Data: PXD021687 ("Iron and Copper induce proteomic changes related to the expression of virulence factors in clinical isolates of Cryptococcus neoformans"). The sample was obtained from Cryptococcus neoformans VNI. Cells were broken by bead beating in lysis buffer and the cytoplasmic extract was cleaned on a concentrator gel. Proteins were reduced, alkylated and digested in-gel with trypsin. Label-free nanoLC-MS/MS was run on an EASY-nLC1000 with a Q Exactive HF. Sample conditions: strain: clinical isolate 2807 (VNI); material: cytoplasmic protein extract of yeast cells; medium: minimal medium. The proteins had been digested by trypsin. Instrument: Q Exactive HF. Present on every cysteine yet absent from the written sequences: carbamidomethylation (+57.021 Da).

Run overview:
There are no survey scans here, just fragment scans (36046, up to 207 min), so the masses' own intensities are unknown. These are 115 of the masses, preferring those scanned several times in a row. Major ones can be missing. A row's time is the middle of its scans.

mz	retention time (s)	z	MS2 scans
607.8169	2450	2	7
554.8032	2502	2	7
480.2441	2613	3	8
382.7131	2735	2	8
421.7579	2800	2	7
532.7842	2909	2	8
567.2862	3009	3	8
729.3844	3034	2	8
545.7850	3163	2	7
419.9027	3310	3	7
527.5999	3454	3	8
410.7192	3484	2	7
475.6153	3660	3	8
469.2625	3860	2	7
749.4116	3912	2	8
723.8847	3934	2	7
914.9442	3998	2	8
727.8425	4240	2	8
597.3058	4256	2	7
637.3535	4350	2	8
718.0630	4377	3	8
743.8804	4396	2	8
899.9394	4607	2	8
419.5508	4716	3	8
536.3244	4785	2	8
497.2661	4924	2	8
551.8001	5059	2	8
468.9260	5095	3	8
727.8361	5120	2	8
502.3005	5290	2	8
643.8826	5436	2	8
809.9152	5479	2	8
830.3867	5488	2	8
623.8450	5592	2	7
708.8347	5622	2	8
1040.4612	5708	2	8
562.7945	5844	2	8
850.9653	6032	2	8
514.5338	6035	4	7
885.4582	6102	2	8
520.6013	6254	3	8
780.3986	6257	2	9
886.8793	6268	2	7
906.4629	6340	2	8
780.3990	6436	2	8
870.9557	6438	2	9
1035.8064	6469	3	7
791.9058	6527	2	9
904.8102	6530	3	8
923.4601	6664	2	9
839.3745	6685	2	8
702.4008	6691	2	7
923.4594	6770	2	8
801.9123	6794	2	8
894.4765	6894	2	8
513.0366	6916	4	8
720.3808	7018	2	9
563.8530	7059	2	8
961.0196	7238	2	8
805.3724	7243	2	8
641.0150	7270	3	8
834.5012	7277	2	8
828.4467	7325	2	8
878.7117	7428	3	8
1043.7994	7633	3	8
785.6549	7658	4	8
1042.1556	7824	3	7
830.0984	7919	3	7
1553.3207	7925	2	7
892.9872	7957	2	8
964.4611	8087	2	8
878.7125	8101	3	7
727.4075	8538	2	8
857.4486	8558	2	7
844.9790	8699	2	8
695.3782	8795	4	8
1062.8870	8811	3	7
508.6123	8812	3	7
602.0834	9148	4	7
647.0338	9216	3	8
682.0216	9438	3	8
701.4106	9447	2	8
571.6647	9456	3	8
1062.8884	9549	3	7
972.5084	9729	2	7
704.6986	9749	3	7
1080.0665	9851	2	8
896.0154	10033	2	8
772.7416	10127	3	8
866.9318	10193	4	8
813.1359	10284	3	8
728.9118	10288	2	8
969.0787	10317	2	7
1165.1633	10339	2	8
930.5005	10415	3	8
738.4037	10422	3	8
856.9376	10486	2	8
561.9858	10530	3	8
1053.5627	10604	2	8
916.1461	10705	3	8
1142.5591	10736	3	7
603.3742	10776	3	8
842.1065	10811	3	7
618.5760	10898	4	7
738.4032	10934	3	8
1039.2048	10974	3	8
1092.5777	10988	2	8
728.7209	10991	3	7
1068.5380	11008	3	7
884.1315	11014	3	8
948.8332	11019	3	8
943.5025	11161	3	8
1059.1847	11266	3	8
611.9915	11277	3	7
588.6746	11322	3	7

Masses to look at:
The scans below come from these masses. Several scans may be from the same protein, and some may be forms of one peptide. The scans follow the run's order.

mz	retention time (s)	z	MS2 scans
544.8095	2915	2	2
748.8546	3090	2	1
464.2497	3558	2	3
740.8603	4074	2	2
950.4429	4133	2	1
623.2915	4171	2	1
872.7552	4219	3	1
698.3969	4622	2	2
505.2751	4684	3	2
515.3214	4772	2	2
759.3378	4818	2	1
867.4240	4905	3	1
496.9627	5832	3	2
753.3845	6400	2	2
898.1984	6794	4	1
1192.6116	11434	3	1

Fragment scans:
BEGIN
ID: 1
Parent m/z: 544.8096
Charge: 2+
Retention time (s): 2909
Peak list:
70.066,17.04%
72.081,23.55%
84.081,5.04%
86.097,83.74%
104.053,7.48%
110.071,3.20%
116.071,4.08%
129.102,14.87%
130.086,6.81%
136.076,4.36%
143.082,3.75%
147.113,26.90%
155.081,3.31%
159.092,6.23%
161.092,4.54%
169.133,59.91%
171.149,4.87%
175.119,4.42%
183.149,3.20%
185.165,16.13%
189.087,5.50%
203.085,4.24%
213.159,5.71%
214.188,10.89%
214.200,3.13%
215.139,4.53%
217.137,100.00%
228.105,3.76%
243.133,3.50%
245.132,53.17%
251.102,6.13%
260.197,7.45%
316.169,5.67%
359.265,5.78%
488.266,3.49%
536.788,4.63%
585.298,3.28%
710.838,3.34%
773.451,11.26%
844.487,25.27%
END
Sequence: LMASNNVVIK (almost certain, 99%)
What each peak is: y1 (147.11), y2 (260.20), y3 (359.27), y7 (773.45), y8 (844.49), y9²⁺ (488.27), b2 (245.13), b3 (316.17), y1-H2O (129.10), y1-NH3 (130.09), a2 (217.14), internal VI-CO (185.17), internal MA (203.09), internal VI (213.16), imm. V (72.08), imm. K-NH3 (84.08), imm. L/I (86.10), imm. M (104.05)

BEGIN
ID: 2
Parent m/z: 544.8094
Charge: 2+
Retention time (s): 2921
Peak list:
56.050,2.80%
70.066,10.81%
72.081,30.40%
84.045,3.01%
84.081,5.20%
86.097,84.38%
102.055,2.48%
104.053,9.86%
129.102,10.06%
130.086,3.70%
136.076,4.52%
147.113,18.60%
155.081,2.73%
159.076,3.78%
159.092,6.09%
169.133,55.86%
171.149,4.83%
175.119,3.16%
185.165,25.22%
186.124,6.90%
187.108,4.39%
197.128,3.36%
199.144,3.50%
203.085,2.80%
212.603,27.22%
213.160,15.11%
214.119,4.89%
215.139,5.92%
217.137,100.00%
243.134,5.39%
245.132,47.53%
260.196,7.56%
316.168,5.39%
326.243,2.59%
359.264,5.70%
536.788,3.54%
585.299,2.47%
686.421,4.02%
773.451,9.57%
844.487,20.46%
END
Same precursor as scan 1 and at about the same time. Shared peaks include that scan's b2, b3, y1, y2, y3, y7 and y8.
Sequence: LMASNNVVIK (almost certain, 99%)
What each peak is: y1 (147.11), y2 (260.20), y3 (359.26), y6 (686.42), y7 (773.45), y8 (844.49), b2 (245.13), b3 (316.17), y1-H2O (129.10), y1-NH3 (130.09), a2 (217.14), internal AS (159.08), internal VV-CO (171.15), internal VI-CO (185.17), internal NV-CO (186.12), internal VV (199.14), internal MA (203.09), internal VI (213.16), internal NV (214.12), imm. V (72.08), imm. K-NH3 (84.08), imm. L/I (86.10), imm. M (104.05)

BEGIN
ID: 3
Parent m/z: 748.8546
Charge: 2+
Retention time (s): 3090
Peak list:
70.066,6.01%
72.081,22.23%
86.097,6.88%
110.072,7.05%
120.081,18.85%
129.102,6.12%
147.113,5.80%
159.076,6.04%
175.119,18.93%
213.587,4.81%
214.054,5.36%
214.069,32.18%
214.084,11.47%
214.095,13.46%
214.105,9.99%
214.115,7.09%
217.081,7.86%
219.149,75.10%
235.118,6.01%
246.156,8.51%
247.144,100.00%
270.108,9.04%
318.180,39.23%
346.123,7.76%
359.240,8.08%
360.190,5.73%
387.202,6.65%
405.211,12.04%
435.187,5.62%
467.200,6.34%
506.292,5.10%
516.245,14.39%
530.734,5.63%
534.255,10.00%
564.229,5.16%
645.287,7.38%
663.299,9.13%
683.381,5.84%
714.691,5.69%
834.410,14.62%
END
Sequence: VFASEESPSGM[+15.9949]LAR (almost certain, 99%)
What each peak is: y1 (175.12), y2 (246.16), y3 (359.24), y8 (834.41), b2 (247.14), b3 (318.18), b4 (405.21), b5 (534.26), b6 (663.30), y7-CH4SO (683.38), b4-H2O (387.20), b5-H2O (516.25), b6-H2O (645.29), a2 (219.15), internal AS (159.08), internal SE (217.08), internal SEE (346.12), internal FASE (435.19), imm. P (70.07), imm. V (72.08), imm. L/I (86.10), imm. F (120.08)

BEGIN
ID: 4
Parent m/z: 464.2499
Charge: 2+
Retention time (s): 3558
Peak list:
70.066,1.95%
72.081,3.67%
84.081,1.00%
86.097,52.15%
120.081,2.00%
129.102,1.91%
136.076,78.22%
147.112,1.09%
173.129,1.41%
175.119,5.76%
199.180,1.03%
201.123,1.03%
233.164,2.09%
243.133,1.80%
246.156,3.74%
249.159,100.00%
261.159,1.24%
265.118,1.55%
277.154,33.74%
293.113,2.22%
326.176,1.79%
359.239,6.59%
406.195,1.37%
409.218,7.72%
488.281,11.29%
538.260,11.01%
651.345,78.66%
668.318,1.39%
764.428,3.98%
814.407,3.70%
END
Sequence: YLYEIAR (about even, 50%); LYLEYAR (about even, 40%)
What each peak is (top candidate): y1 (175.12), y2 (246.16), y3 (359.24), y4 (488.28), y5 (651.35), y5²⁺ (326.18), y6 (764.43), b2 (277.15), a2 (249.16), internal EI (243.13), internal YE-CO (265.12), internal YE (293.11), internal LYE (406.20), imm. L/I (86.10), imm. Y (136.08)

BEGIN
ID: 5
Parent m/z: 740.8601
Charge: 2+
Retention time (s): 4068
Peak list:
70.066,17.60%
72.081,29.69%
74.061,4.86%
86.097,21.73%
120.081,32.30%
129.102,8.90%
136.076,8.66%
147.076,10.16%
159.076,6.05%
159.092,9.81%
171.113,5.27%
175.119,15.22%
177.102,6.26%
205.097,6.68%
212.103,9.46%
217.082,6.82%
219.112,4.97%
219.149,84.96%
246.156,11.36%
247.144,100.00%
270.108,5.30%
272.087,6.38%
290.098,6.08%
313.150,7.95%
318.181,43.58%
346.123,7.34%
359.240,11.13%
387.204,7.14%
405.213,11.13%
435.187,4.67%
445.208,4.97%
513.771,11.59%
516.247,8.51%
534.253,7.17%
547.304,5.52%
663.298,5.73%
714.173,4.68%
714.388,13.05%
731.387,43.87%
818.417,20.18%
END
Compared with scan 3, the neutral mass is about 15.99 Da lighter. The peaks in common include scan 3's b2, b3, b4, b5, b6, y1, y2 and y3. Moved by the same mass: that scan's y8 to 818.42.
Sequence: VFASEESPSGMLAR (almost certain, 99%)
What each peak is: y1 (175.12), y2 (246.16), y3 (359.24), y5 (547.30), y7 (731.39), y8 (818.42), b2 (247.14), b3 (318.18), b4 (405.21), b5 (534.25), b6 (663.30), b4-H2O (387.20), b5-H2O (516.25), a2 (219.15), internal AS (159.08), internal SE (217.08), internal FA (219.11), internal SEE (346.12), internal FASE (435.19), imm. P (70.07), imm. V (72.08), imm. L/I (86.10), imm. F (120.08)

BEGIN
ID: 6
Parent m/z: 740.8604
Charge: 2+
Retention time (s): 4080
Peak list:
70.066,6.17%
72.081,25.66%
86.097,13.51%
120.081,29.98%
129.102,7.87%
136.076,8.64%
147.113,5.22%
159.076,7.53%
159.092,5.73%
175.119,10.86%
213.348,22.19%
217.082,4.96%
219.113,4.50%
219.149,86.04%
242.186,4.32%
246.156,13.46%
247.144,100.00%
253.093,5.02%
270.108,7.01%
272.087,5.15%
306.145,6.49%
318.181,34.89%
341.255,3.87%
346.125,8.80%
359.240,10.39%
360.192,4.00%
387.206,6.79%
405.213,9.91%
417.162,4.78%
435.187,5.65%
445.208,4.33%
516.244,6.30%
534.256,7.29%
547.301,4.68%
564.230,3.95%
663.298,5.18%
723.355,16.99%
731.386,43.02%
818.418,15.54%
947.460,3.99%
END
Same precursor as scan 5 and at about the same time. Recurring here: that scan's b5, b6, y1, y2, y3, y5, y7 and y8.
Sequence: VFASEESPSGMLAR (almost certain, 99%)
What each peak is: y1 (175.12), y2 (246.16), y3 (359.24), y5 (547.30), y7 (731.39), y8 (818.42), y9 (947.46), b2 (247.14), b3 (318.18), b4 (405.21), b5 (534.26), b6 (663.30), b4-H2O (387.21), b5-H2O (516.24), a2 (219.15), internal AS (159.08), internal SE (217.08), internal FA (219.11), internal FAS (306.15), internal SEE (346.13), internal ASEE (417.16), internal FASE (435.19), imm. P (70.07), imm. V (72.08), imm. L/I (86.10), imm. F (120.08)

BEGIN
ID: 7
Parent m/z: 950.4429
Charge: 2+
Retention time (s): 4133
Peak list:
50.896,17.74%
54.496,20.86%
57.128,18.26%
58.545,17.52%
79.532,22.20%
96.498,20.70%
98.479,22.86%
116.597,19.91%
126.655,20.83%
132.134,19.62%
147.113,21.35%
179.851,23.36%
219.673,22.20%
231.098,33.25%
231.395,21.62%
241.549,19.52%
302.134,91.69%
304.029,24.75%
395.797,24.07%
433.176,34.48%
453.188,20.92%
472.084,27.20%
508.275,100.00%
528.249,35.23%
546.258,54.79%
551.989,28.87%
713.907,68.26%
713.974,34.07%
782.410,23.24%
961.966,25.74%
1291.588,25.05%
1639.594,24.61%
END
Sequence: TEAMLGSYGPQQEPYTK (highly likely, 90%)
What each peak is: y1 (147.11), y4 (508.28), b2 (231.10), b3 (302.13), b4 (433.18), b5 (546.26), b5-H2O (528.25)

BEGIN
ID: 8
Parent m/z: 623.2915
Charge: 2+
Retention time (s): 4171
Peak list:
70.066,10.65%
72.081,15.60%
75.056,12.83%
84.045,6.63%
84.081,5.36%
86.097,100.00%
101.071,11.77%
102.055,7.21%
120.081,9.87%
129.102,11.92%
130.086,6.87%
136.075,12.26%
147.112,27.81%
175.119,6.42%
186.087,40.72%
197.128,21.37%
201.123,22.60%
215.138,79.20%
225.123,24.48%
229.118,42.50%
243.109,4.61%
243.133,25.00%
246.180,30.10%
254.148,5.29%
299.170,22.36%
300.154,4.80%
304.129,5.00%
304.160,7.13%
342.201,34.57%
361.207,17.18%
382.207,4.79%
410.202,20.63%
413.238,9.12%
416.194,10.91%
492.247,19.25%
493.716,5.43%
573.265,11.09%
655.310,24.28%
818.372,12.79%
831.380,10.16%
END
Sequence: ELGQYYMDVK (highly likely, 90%)
What each peak is: y1 (147.11), y2 (246.18), y3 (361.21), y4 (492.25), y5 (655.31), y6 (818.37), b2 (243.13), b3 (300.15), y1-H2O (129.10), y1-NH3 (130.09), y8-NH3²⁺ (493.72), b2-H2O (225.12), b4-H2O (410.20), b5-H2O (573.27), a1 (102.06), a2 (215.14), internal GQ (186.09), internal LGQ (299.17), imm. V (72.08), imm. E-H2O (84.05), imm. K-NH3 (84.08), imm. L/I (86.10), imm. Q (101.07), imm. Y (136.08)

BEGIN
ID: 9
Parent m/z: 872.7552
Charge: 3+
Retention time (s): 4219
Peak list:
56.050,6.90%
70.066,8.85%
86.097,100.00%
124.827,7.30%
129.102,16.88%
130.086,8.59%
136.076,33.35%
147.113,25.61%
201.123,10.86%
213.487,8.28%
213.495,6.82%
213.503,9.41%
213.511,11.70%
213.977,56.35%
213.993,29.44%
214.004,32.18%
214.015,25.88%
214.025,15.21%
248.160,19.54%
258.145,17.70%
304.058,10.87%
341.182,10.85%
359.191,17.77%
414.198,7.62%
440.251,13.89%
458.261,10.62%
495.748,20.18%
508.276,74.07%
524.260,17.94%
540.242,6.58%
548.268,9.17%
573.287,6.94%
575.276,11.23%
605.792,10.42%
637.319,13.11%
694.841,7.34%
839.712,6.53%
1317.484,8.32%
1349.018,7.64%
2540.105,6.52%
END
Sequence: SGITVDKTEAM[+15.9949]LGSYGPQQEPYTK (almost certain, 99%)
What each peak is: y1 (147.11), y2 (248.16), y4 (508.28), y5 (637.32), y8²⁺ (495.75), y9²⁺ (524.26), y10²⁺ (605.79), b3 (258.15), b4 (359.19), b5 (458.26), b6 (573.29), b11²⁺ (575.28), y1-H2O (129.10), y1-NH3 (130.09), b4-H2O (341.18), b5-H2O (440.25), b14-H2O²⁺ (694.84), internal TV (201.12), imm. P (70.07), imm. L/I (86.10), imm. Y (136.08)

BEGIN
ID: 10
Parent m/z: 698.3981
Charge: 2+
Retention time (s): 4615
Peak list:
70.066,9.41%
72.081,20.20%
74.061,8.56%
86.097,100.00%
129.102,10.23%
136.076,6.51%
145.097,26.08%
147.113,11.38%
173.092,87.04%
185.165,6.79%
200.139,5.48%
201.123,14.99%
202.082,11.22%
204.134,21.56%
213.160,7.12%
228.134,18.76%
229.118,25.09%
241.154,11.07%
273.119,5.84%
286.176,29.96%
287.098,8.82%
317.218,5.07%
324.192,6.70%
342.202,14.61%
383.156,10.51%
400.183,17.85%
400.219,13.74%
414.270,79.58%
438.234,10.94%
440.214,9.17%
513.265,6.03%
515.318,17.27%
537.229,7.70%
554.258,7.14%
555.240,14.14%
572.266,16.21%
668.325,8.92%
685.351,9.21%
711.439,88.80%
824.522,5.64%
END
Sequence: TALNGDIPVTPIGK (almost certain, 99%)
What each peak is: y1 (147.11), y2 (204.13), y3 (317.22), y4 (414.27), y5 (515.32), y7 (711.44), y8 (824.52), b2 (173.09), b3 (286.18), b4 (400.22), b6 (572.27), b7 (685.35), y1-H2O (129.10), b5-NH3 (440.21), b6-H2O (554.26), b6-NH3 (555.24), b7-NH3 (668.33), a1 (74.06), a2 (145.10), internal LN-CO (200.14), internal VT (201.12), internal LN (228.13), internal DI (229.12), internal NGD (287.10), internal LNGD (400.18), imm. P (70.07), imm. V (72.08), imm. L/I (86.10)

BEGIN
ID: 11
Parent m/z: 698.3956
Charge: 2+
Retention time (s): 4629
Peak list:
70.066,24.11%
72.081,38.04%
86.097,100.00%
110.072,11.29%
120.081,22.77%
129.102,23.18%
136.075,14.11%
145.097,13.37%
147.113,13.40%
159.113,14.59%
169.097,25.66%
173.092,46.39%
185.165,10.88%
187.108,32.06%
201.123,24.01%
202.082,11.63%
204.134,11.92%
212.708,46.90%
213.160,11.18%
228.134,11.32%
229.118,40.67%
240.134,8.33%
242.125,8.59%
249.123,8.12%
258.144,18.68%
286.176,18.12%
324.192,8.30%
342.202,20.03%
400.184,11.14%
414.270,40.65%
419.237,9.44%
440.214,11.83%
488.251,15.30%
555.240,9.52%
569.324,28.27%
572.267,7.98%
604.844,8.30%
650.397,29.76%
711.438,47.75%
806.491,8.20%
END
The same precursor as scan 10 and at about the same time. The peaks in common include that scan's b2, b3, b6, y1, y2, y4 and y7.
Sequence: TALNGDIPVTPIGK (almost certain, 99%)
What each peak is: y1 (147.11), y2 (204.13), y4 (414.27), y7 (711.44), b2 (173.09), b3 (286.18), b6 (572.27), y1-H2O (129.10), y2-NH3 (187.11), b5-NH3 (440.21), b6-NH3 (555.24), a2 (145.10), internal VT (201.12), internal LN (228.13), internal DI (229.12), internal LNGD (400.18), imm. P (70.07), imm. V (72.08), imm. L/I (86.10)

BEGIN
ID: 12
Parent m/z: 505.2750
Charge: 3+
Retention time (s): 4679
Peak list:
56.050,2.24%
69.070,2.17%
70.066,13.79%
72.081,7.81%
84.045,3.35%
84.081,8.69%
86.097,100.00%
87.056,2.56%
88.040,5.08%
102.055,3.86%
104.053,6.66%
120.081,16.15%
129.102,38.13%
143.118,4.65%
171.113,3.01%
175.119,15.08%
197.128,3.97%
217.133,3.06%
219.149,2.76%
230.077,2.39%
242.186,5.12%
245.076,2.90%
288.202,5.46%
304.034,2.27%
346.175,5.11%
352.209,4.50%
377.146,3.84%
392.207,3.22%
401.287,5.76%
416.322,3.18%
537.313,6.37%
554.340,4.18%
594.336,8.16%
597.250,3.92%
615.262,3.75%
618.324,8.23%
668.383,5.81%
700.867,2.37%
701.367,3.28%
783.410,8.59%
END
Sequence: APVTQSAQLSRAER (about even, 60%)
What each peak is: y1 (175.12), y5 (618.32), b8 (783.41), internal PV (197.13), imm. P (70.07), imm. V (72.08), imm. E-H2O (84.05), imm. L/I (86.10), imm. E (102.06)

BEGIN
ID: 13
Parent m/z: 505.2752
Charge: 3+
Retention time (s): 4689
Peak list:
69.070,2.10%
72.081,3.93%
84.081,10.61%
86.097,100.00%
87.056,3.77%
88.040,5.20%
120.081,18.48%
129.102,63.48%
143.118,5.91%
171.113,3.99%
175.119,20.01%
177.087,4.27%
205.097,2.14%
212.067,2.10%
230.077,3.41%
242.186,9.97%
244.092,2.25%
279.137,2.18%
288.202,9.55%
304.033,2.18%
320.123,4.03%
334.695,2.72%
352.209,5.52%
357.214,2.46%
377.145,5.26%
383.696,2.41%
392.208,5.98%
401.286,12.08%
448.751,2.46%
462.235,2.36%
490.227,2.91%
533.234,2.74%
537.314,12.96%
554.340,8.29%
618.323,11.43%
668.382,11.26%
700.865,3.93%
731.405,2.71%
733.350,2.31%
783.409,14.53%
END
Sequence: APVTQSAQLSRAER (about even, 60%)
What each peak is: y1 (175.12), y5 (618.32), y6 (731.41), b8 (783.41), imm. V (72.08), imm. L/I (86.10)

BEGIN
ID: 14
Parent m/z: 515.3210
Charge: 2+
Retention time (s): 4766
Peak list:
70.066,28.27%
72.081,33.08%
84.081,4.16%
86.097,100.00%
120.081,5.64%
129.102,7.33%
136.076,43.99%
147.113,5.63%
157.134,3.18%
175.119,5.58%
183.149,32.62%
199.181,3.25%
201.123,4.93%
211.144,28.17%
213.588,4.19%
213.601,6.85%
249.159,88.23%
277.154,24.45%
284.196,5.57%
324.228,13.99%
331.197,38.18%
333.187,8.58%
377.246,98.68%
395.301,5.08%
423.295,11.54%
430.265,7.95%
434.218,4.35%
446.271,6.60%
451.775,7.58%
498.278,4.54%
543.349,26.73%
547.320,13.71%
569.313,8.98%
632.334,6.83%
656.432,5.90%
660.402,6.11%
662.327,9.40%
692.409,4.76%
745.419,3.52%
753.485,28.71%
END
Sequence: LYPILVPSK (almost certain, 99%)
What each peak is: y1 (147.11), y3 (331.20), y4 (430.27), y5 (543.35), y6 (656.43), y7 (753.49), y7²⁺ (377.25), b2 (277.15), y1-H2O (129.10), a2 (249.16), internal PI-CO (183.15), internal PI (211.14), internal PIL (324.23), internal PILV (423.30), imm. P (70.07), imm. V (72.08), imm. K-NH3 (84.08), imm. L/I (86.10), imm. Y (136.08)
Another precursor seems to contribute: RVNQAISLLTIGTR [z=3] - y1 (175.12), y3 (333.19), y4 (446.27), b4 (498.28), y5 (547.32), b5 (569.31), y6 (660.40)

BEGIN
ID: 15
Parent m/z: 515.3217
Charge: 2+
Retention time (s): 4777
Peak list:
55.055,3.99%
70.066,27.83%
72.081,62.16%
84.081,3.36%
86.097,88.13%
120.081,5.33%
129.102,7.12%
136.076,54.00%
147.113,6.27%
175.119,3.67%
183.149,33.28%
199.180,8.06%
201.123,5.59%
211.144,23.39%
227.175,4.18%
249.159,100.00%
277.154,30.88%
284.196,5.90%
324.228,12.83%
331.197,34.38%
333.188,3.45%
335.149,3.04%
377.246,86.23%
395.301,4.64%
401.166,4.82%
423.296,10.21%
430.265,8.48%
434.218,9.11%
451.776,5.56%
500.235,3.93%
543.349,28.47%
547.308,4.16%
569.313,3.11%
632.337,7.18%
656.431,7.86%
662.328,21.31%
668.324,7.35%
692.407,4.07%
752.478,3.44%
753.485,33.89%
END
The same precursor as scan 14 and at about the same time. Recurring here: scan 14's b2, y1, y3, y4, y5, y6, y7 and y7²⁺.
Sequence: LYPILVPSK (almost certain, 99%)
What each peak is: y1 (147.11), y3 (331.20), y4 (430.27), y5 (543.35), y6 (656.43), y7 (753.49), y7²⁺ (377.25), b2 (277.15), y1-H2O (129.10), a2 (249.16), internal PI-CO (183.15), internal IL-CO (199.18), internal PI (211.14), internal IL (227.18), internal PIL (324.23), internal PILV (423.30), imm. P (70.07), imm. V (72.08), imm. K-NH3 (84.08), imm. L/I (86.10), imm. Y (136.08)

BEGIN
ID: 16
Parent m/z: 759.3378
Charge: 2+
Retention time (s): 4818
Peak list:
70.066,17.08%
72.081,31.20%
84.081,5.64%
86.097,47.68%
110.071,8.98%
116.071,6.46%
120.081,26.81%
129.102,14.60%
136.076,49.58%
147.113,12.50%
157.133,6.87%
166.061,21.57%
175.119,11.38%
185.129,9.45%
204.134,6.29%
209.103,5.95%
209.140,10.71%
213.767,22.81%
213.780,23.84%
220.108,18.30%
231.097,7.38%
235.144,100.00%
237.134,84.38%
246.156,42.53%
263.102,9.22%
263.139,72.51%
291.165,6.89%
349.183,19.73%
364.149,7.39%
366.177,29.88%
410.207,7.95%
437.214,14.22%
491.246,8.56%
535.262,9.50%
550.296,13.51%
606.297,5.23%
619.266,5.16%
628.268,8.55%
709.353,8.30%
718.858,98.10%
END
Sequence: YVFDTDGNAWSSR (almost certain, 99%)
What each peak is: y1 (175.12), y3 (349.18), y4 (535.26), y5 (606.30), y11²⁺ (628.27), b2 (263.14), b3 (410.21), y11-H2O²⁺ (619.27), a2 (235.14), internal FDT (364.15), imm. V (72.08), imm. F (120.08), imm. Y (136.08)

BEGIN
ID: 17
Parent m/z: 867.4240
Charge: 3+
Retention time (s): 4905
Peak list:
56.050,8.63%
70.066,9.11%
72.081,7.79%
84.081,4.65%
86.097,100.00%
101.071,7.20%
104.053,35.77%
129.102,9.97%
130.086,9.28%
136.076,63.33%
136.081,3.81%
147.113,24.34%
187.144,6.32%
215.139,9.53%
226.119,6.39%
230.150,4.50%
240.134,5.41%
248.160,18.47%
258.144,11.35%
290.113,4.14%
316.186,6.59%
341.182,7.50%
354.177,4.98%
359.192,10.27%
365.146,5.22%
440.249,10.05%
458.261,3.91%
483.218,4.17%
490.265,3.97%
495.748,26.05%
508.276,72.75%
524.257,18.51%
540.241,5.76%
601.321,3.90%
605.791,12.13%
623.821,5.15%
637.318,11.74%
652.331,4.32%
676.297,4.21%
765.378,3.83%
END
Against scan 9, this peptide measures about 15.99 Da lighter. Recurring here: that scan's b5, y1, y2, y4, y5, y8²⁺, y9²⁺ and y10²⁺.
Sequence: SGITVDKTEAMLGSYGPQQEPYTK (almost certain, 99%)
What each peak is: y1 (147.11), y2 (248.16), y4 (508.28), y5 (637.32), y6 (765.38), y8²⁺ (495.75), y9²⁺ (524.26), y10²⁺ (605.79), b3 (258.14), b4 (359.19), b5 (458.26), b12²⁺ (623.82), b13²⁺ (652.33), y1-H2O (129.10), y1-NH3 (130.09), y4-H2O (490.27), b3-H2O (240.13), b4-H2O (341.18), b5-H2O (440.25), a3 (230.15), internal IT-CO (187.14), internal IT (215.14), internal PQ (226.12), internal PQQ (354.18), internal GSYG (365.15), internal PQQE (483.22), imm. P (70.07), imm. V (72.08), imm. K-NH3 (84.08), imm. L/I (86.10), imm. Q (101.07), imm. M (104.05), imm. Y (136.08)

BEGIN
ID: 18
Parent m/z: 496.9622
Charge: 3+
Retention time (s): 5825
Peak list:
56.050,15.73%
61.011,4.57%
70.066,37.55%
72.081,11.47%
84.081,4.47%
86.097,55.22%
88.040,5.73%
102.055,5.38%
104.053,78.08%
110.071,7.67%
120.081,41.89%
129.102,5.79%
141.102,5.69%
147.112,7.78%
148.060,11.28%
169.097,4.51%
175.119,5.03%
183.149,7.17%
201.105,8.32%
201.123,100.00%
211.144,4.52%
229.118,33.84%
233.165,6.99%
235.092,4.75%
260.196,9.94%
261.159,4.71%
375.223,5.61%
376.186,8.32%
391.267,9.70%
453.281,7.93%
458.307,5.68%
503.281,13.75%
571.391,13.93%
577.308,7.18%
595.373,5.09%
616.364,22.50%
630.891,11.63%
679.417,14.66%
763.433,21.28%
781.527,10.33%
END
Sequence: MPAGLTHPILGLLR (almost certain, 99%)
What each peak is: y1 (175.12), y4 (458.31), y5 (571.39), y7 (781.53), y7²⁺ (391.27), y11²⁺ (595.37), y12²⁺ (630.89), y13²⁺ (679.42), y13³⁺ (453.28), a2 (201.11), internal PA-CO (141.10), internal PA (169.10), internal PI-CO (183.15), internal PI (211.14), internal PAGLTH (577.31), imm. P (70.07), imm. L/I (86.10), imm. M (104.05), imm. H (110.07)

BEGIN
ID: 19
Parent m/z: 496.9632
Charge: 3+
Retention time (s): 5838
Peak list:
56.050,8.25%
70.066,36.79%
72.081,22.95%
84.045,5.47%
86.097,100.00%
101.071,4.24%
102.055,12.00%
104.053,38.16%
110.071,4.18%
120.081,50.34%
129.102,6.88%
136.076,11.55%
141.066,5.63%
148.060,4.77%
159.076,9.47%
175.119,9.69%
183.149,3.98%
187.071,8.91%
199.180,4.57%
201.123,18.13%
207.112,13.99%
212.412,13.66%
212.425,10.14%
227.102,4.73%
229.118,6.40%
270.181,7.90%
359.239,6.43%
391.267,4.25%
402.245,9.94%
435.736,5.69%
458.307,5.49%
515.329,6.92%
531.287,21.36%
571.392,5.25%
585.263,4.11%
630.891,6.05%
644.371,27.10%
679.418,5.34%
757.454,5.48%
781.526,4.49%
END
Same precursor as scan 18 and at about the same time. Recurring here: scan 18's y1, y4, y5, y7, y7²⁺, y12²⁺ and y13²⁺.
Sequence: MPAGLTHPILGLLR (highly likely, 90%)
What each peak is: y1 (175.12), y4 (458.31), y5 (571.39), y7 (781.53), y7²⁺ (391.27), y12²⁺ (630.89), y13²⁺ (679.42), imm. P (70.07), imm. L/I (86.10), imm. M (104.05), imm. H (110.07)
Another precursor seems to contribute: GENGQVFLLENLR [z=3] - b2 (187.07), y3 (402.25), y4 (531.29), b6 (585.26), y5 (644.37), y6 (757.45)

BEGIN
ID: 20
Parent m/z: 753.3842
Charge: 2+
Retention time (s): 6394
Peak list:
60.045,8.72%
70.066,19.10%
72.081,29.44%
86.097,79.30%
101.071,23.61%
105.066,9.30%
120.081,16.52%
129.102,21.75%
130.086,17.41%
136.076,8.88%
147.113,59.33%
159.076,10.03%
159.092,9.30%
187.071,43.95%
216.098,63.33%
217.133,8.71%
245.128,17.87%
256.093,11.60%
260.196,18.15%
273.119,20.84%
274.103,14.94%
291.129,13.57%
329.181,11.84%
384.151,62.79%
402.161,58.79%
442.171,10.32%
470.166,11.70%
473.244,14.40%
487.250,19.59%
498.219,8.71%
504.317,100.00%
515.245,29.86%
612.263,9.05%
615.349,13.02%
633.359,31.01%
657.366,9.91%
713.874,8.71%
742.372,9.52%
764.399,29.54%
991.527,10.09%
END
Sequence: ADSQINLMEPFIK (almost certain, 99%)
What each peak is: y1 (147.11), y2 (260.20), y4 (504.32), y5 (633.36), y6 (764.40), y8 (991.53), b2 (187.07), b3 (274.10), b4 (402.16), b5 (515.25), b7 (742.37), y1-H2O (129.10), y1-NH3 (130.09), y5-H2O (615.35), b3-H2O (256.09), b4-H2O (384.15), b5-NH3 (498.22), b6-NH3 (612.26), a2 (159.08), a5 (487.25), internal SQ (216.10), internal PF-CO (217.13), internal PF (245.13), internal SQI (329.18), imm. S (60.05), imm. P (70.07), imm. L/I (86.10), imm. Q (101.07), imm. F (120.08)

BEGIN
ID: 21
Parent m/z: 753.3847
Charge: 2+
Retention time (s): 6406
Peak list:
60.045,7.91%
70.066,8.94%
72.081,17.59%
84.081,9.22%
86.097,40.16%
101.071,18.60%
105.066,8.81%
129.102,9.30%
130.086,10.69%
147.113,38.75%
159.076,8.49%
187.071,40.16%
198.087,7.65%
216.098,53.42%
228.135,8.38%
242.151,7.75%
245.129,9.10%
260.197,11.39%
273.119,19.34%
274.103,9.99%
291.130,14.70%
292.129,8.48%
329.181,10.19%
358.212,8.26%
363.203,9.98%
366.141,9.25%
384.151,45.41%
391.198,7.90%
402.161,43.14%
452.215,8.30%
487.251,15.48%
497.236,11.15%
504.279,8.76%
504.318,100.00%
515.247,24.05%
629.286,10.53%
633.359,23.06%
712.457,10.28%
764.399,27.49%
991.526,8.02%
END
The same precursor as scan 20 and at about the same time. Shared peaks include scan 20's b4, b5, y1, y2, y4, y5, y6 and y8.
Sequence: ADSQINLMEPFIK (almost certain, 99%)
What each peak is: y1 (147.11), y2 (260.20), y4 (504.32), y5 (633.36), y6 (764.40), y8 (991.53), b2 (187.07), b3 (274.10), b4 (402.16), b5 (515.25), b6 (629.29), y1-H2O (129.10), y1-NH3 (130.09), b4-H2O (384.15), b5-H2O (497.24), a2 (159.08), a5 (487.25), internal SQ-H2O (198.09), internal SQ (216.10), internal IN (228.14), internal QI (242.15), internal PF (245.13), internal SQI (329.18), internal PFI (358.21), imm. S (60.05), imm. P (70.07), imm. K-NH3 (84.08), imm. L/I (86.10), imm. Q (101.07)

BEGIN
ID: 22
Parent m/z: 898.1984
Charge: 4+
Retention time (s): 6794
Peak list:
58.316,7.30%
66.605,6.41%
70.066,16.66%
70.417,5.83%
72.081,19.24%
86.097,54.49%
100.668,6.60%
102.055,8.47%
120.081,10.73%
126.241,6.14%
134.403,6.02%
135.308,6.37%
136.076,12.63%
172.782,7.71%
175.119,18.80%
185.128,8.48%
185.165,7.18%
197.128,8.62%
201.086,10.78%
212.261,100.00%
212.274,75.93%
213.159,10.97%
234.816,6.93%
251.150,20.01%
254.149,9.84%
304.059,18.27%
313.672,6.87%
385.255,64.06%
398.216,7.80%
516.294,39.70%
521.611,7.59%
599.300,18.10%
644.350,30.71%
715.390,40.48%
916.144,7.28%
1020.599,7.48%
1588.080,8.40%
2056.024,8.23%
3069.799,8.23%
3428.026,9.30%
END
Sequence: LHFLANDKSDTYTEVLSPVGSTGEAELAQMPLR (about even, 60%)
What each peak is: y1 (175.12), y3 (385.26), y4 (516.29), y5 (644.35), y6 (715.39), b2 (251.15), b3 (398.22), y11-NH3²⁺ (599.30), internal LA (185.13), internal VL-CO (185.17), internal PV (197.13), internal EA (201.09), internal VL (213.16), internal PVG (254.15), imm. P (70.07), imm. V (72.08), imm. L/I (86.10), imm. E (102.06), imm. F (120.08), imm. Y (136.08)

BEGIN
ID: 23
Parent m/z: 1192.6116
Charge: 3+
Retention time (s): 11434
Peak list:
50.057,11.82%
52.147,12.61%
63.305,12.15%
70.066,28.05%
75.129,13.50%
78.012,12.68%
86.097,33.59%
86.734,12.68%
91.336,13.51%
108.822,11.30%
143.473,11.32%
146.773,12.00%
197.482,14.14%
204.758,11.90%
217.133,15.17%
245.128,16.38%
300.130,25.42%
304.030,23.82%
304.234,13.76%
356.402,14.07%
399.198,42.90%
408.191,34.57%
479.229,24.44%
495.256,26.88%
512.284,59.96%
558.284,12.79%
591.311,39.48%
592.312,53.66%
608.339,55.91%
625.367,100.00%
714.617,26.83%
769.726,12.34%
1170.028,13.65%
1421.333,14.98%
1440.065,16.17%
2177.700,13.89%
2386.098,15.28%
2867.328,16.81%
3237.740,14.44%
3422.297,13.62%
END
Sequence: ANNVLLPDEYDPIMNSLLPFYALPIDTLEER (about even, 60%)
What each peak is: b3 (300.13), b4 (399.20), b5 (512.28), b6 (625.37), b5-NH3 (495.26), b6-NH3 (608.34), internal PF-CO (217.13), internal PF (245.13), internal PFY (408.19), internal PFYA (479.23), internal PFYAL (592.31), imm. P (70.07), imm. L/I (86.10)

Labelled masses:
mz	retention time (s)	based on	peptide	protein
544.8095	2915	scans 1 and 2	LMASNNVVIK	Beta-1,2-xylosyltransferase 1 (J9VJM8)
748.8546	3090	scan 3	VFASEESPSGM[+15.9949]LAR	Rho GDP-dissociation inhibitor (J9VPZ7)
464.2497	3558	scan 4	YLYEIAR (only a guess)	ALB of Homo sapiens, a contaminant, if the peptide is right
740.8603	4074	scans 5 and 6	VFASEESPSGMLAR	Rho GDP-dissociation inhibitor (J9VPZ7)
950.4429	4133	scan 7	TEAMLGSYGPQQEPYTK	Rho GDP-dissociation inhibitor (J9VPZ7)
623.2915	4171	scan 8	ELGQYYMDVK	Beta-1,2-xylosyltransferase 1 (J9VJM8)
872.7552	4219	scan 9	SGITVDKTEAM[+15.9949]LGSYGPQQEPYTK	Rho GDP-dissociation inhibitor (J9VPZ7)
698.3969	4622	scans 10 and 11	TALNGDIPVTPIGK	Beta-1,2-xylosyltransferase 1 (J9VJM8)
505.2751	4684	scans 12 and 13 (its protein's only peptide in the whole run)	APVTQSAQLSRAER (uncertain)	Nuclear speckle splicing regulatory protein 1 N-terminal domain-containing protein (J9VXG8), if the peptide is right (rests on one peptide)
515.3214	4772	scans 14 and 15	LYPILVPSK	Beta-1,2-xylosyltransferase 1 (J9VJM8)
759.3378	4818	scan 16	YVFDTDGNAWSSR	Beta-1,2-xylosyltransferase 1 (J9VJM8)
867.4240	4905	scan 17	SGITVDKTEAMLGSYGPQQEPYTK	Rho GDP-dissociation inhibitor (J9VPZ7)
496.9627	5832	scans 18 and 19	MPAGLTHPILGLLR	Beta-1,2-xylosyltransferase 1 (J9VJM8)
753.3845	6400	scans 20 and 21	ADSQINLMEPFIK	Beta-1,2-xylosyltransferase 1 (J9VJM8)
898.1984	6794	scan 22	LHFLANDKSDTYTEVLSPVGSTGEAELAQMPLR (uncertain)	Beta-1,2-xylosyltransferase 1 (J9VJM8), if the peptide is right
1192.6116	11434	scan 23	ANNVLLPDEYDPIMNSLLPFYALPIDTLEER (uncertain)	Beta-1,2-xylosyltransferase 1 (J9VJM8), if the peptide is right

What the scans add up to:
- Scans 1, 2, 8, 10, 11, 14, 15, 16, 18, 19, 20 and 21: 7 peptides of Beta-1,2-xylosyltransferase 1 (CNAG_05148, J9VJM8). These scans cover residues 146-159, 274-286, 398-420, 500-509, 547-559 and 563-572 of its 674 residues. Scans 22 and 23 may belong here too.
- Scans 3, 5, 6, 7, 9 and 17: 3 peptides of Rho GDP-dissociation inhibitor (CNAG_03316, J9VPZ7). These scans cover residues 128-165 of its 196 residues.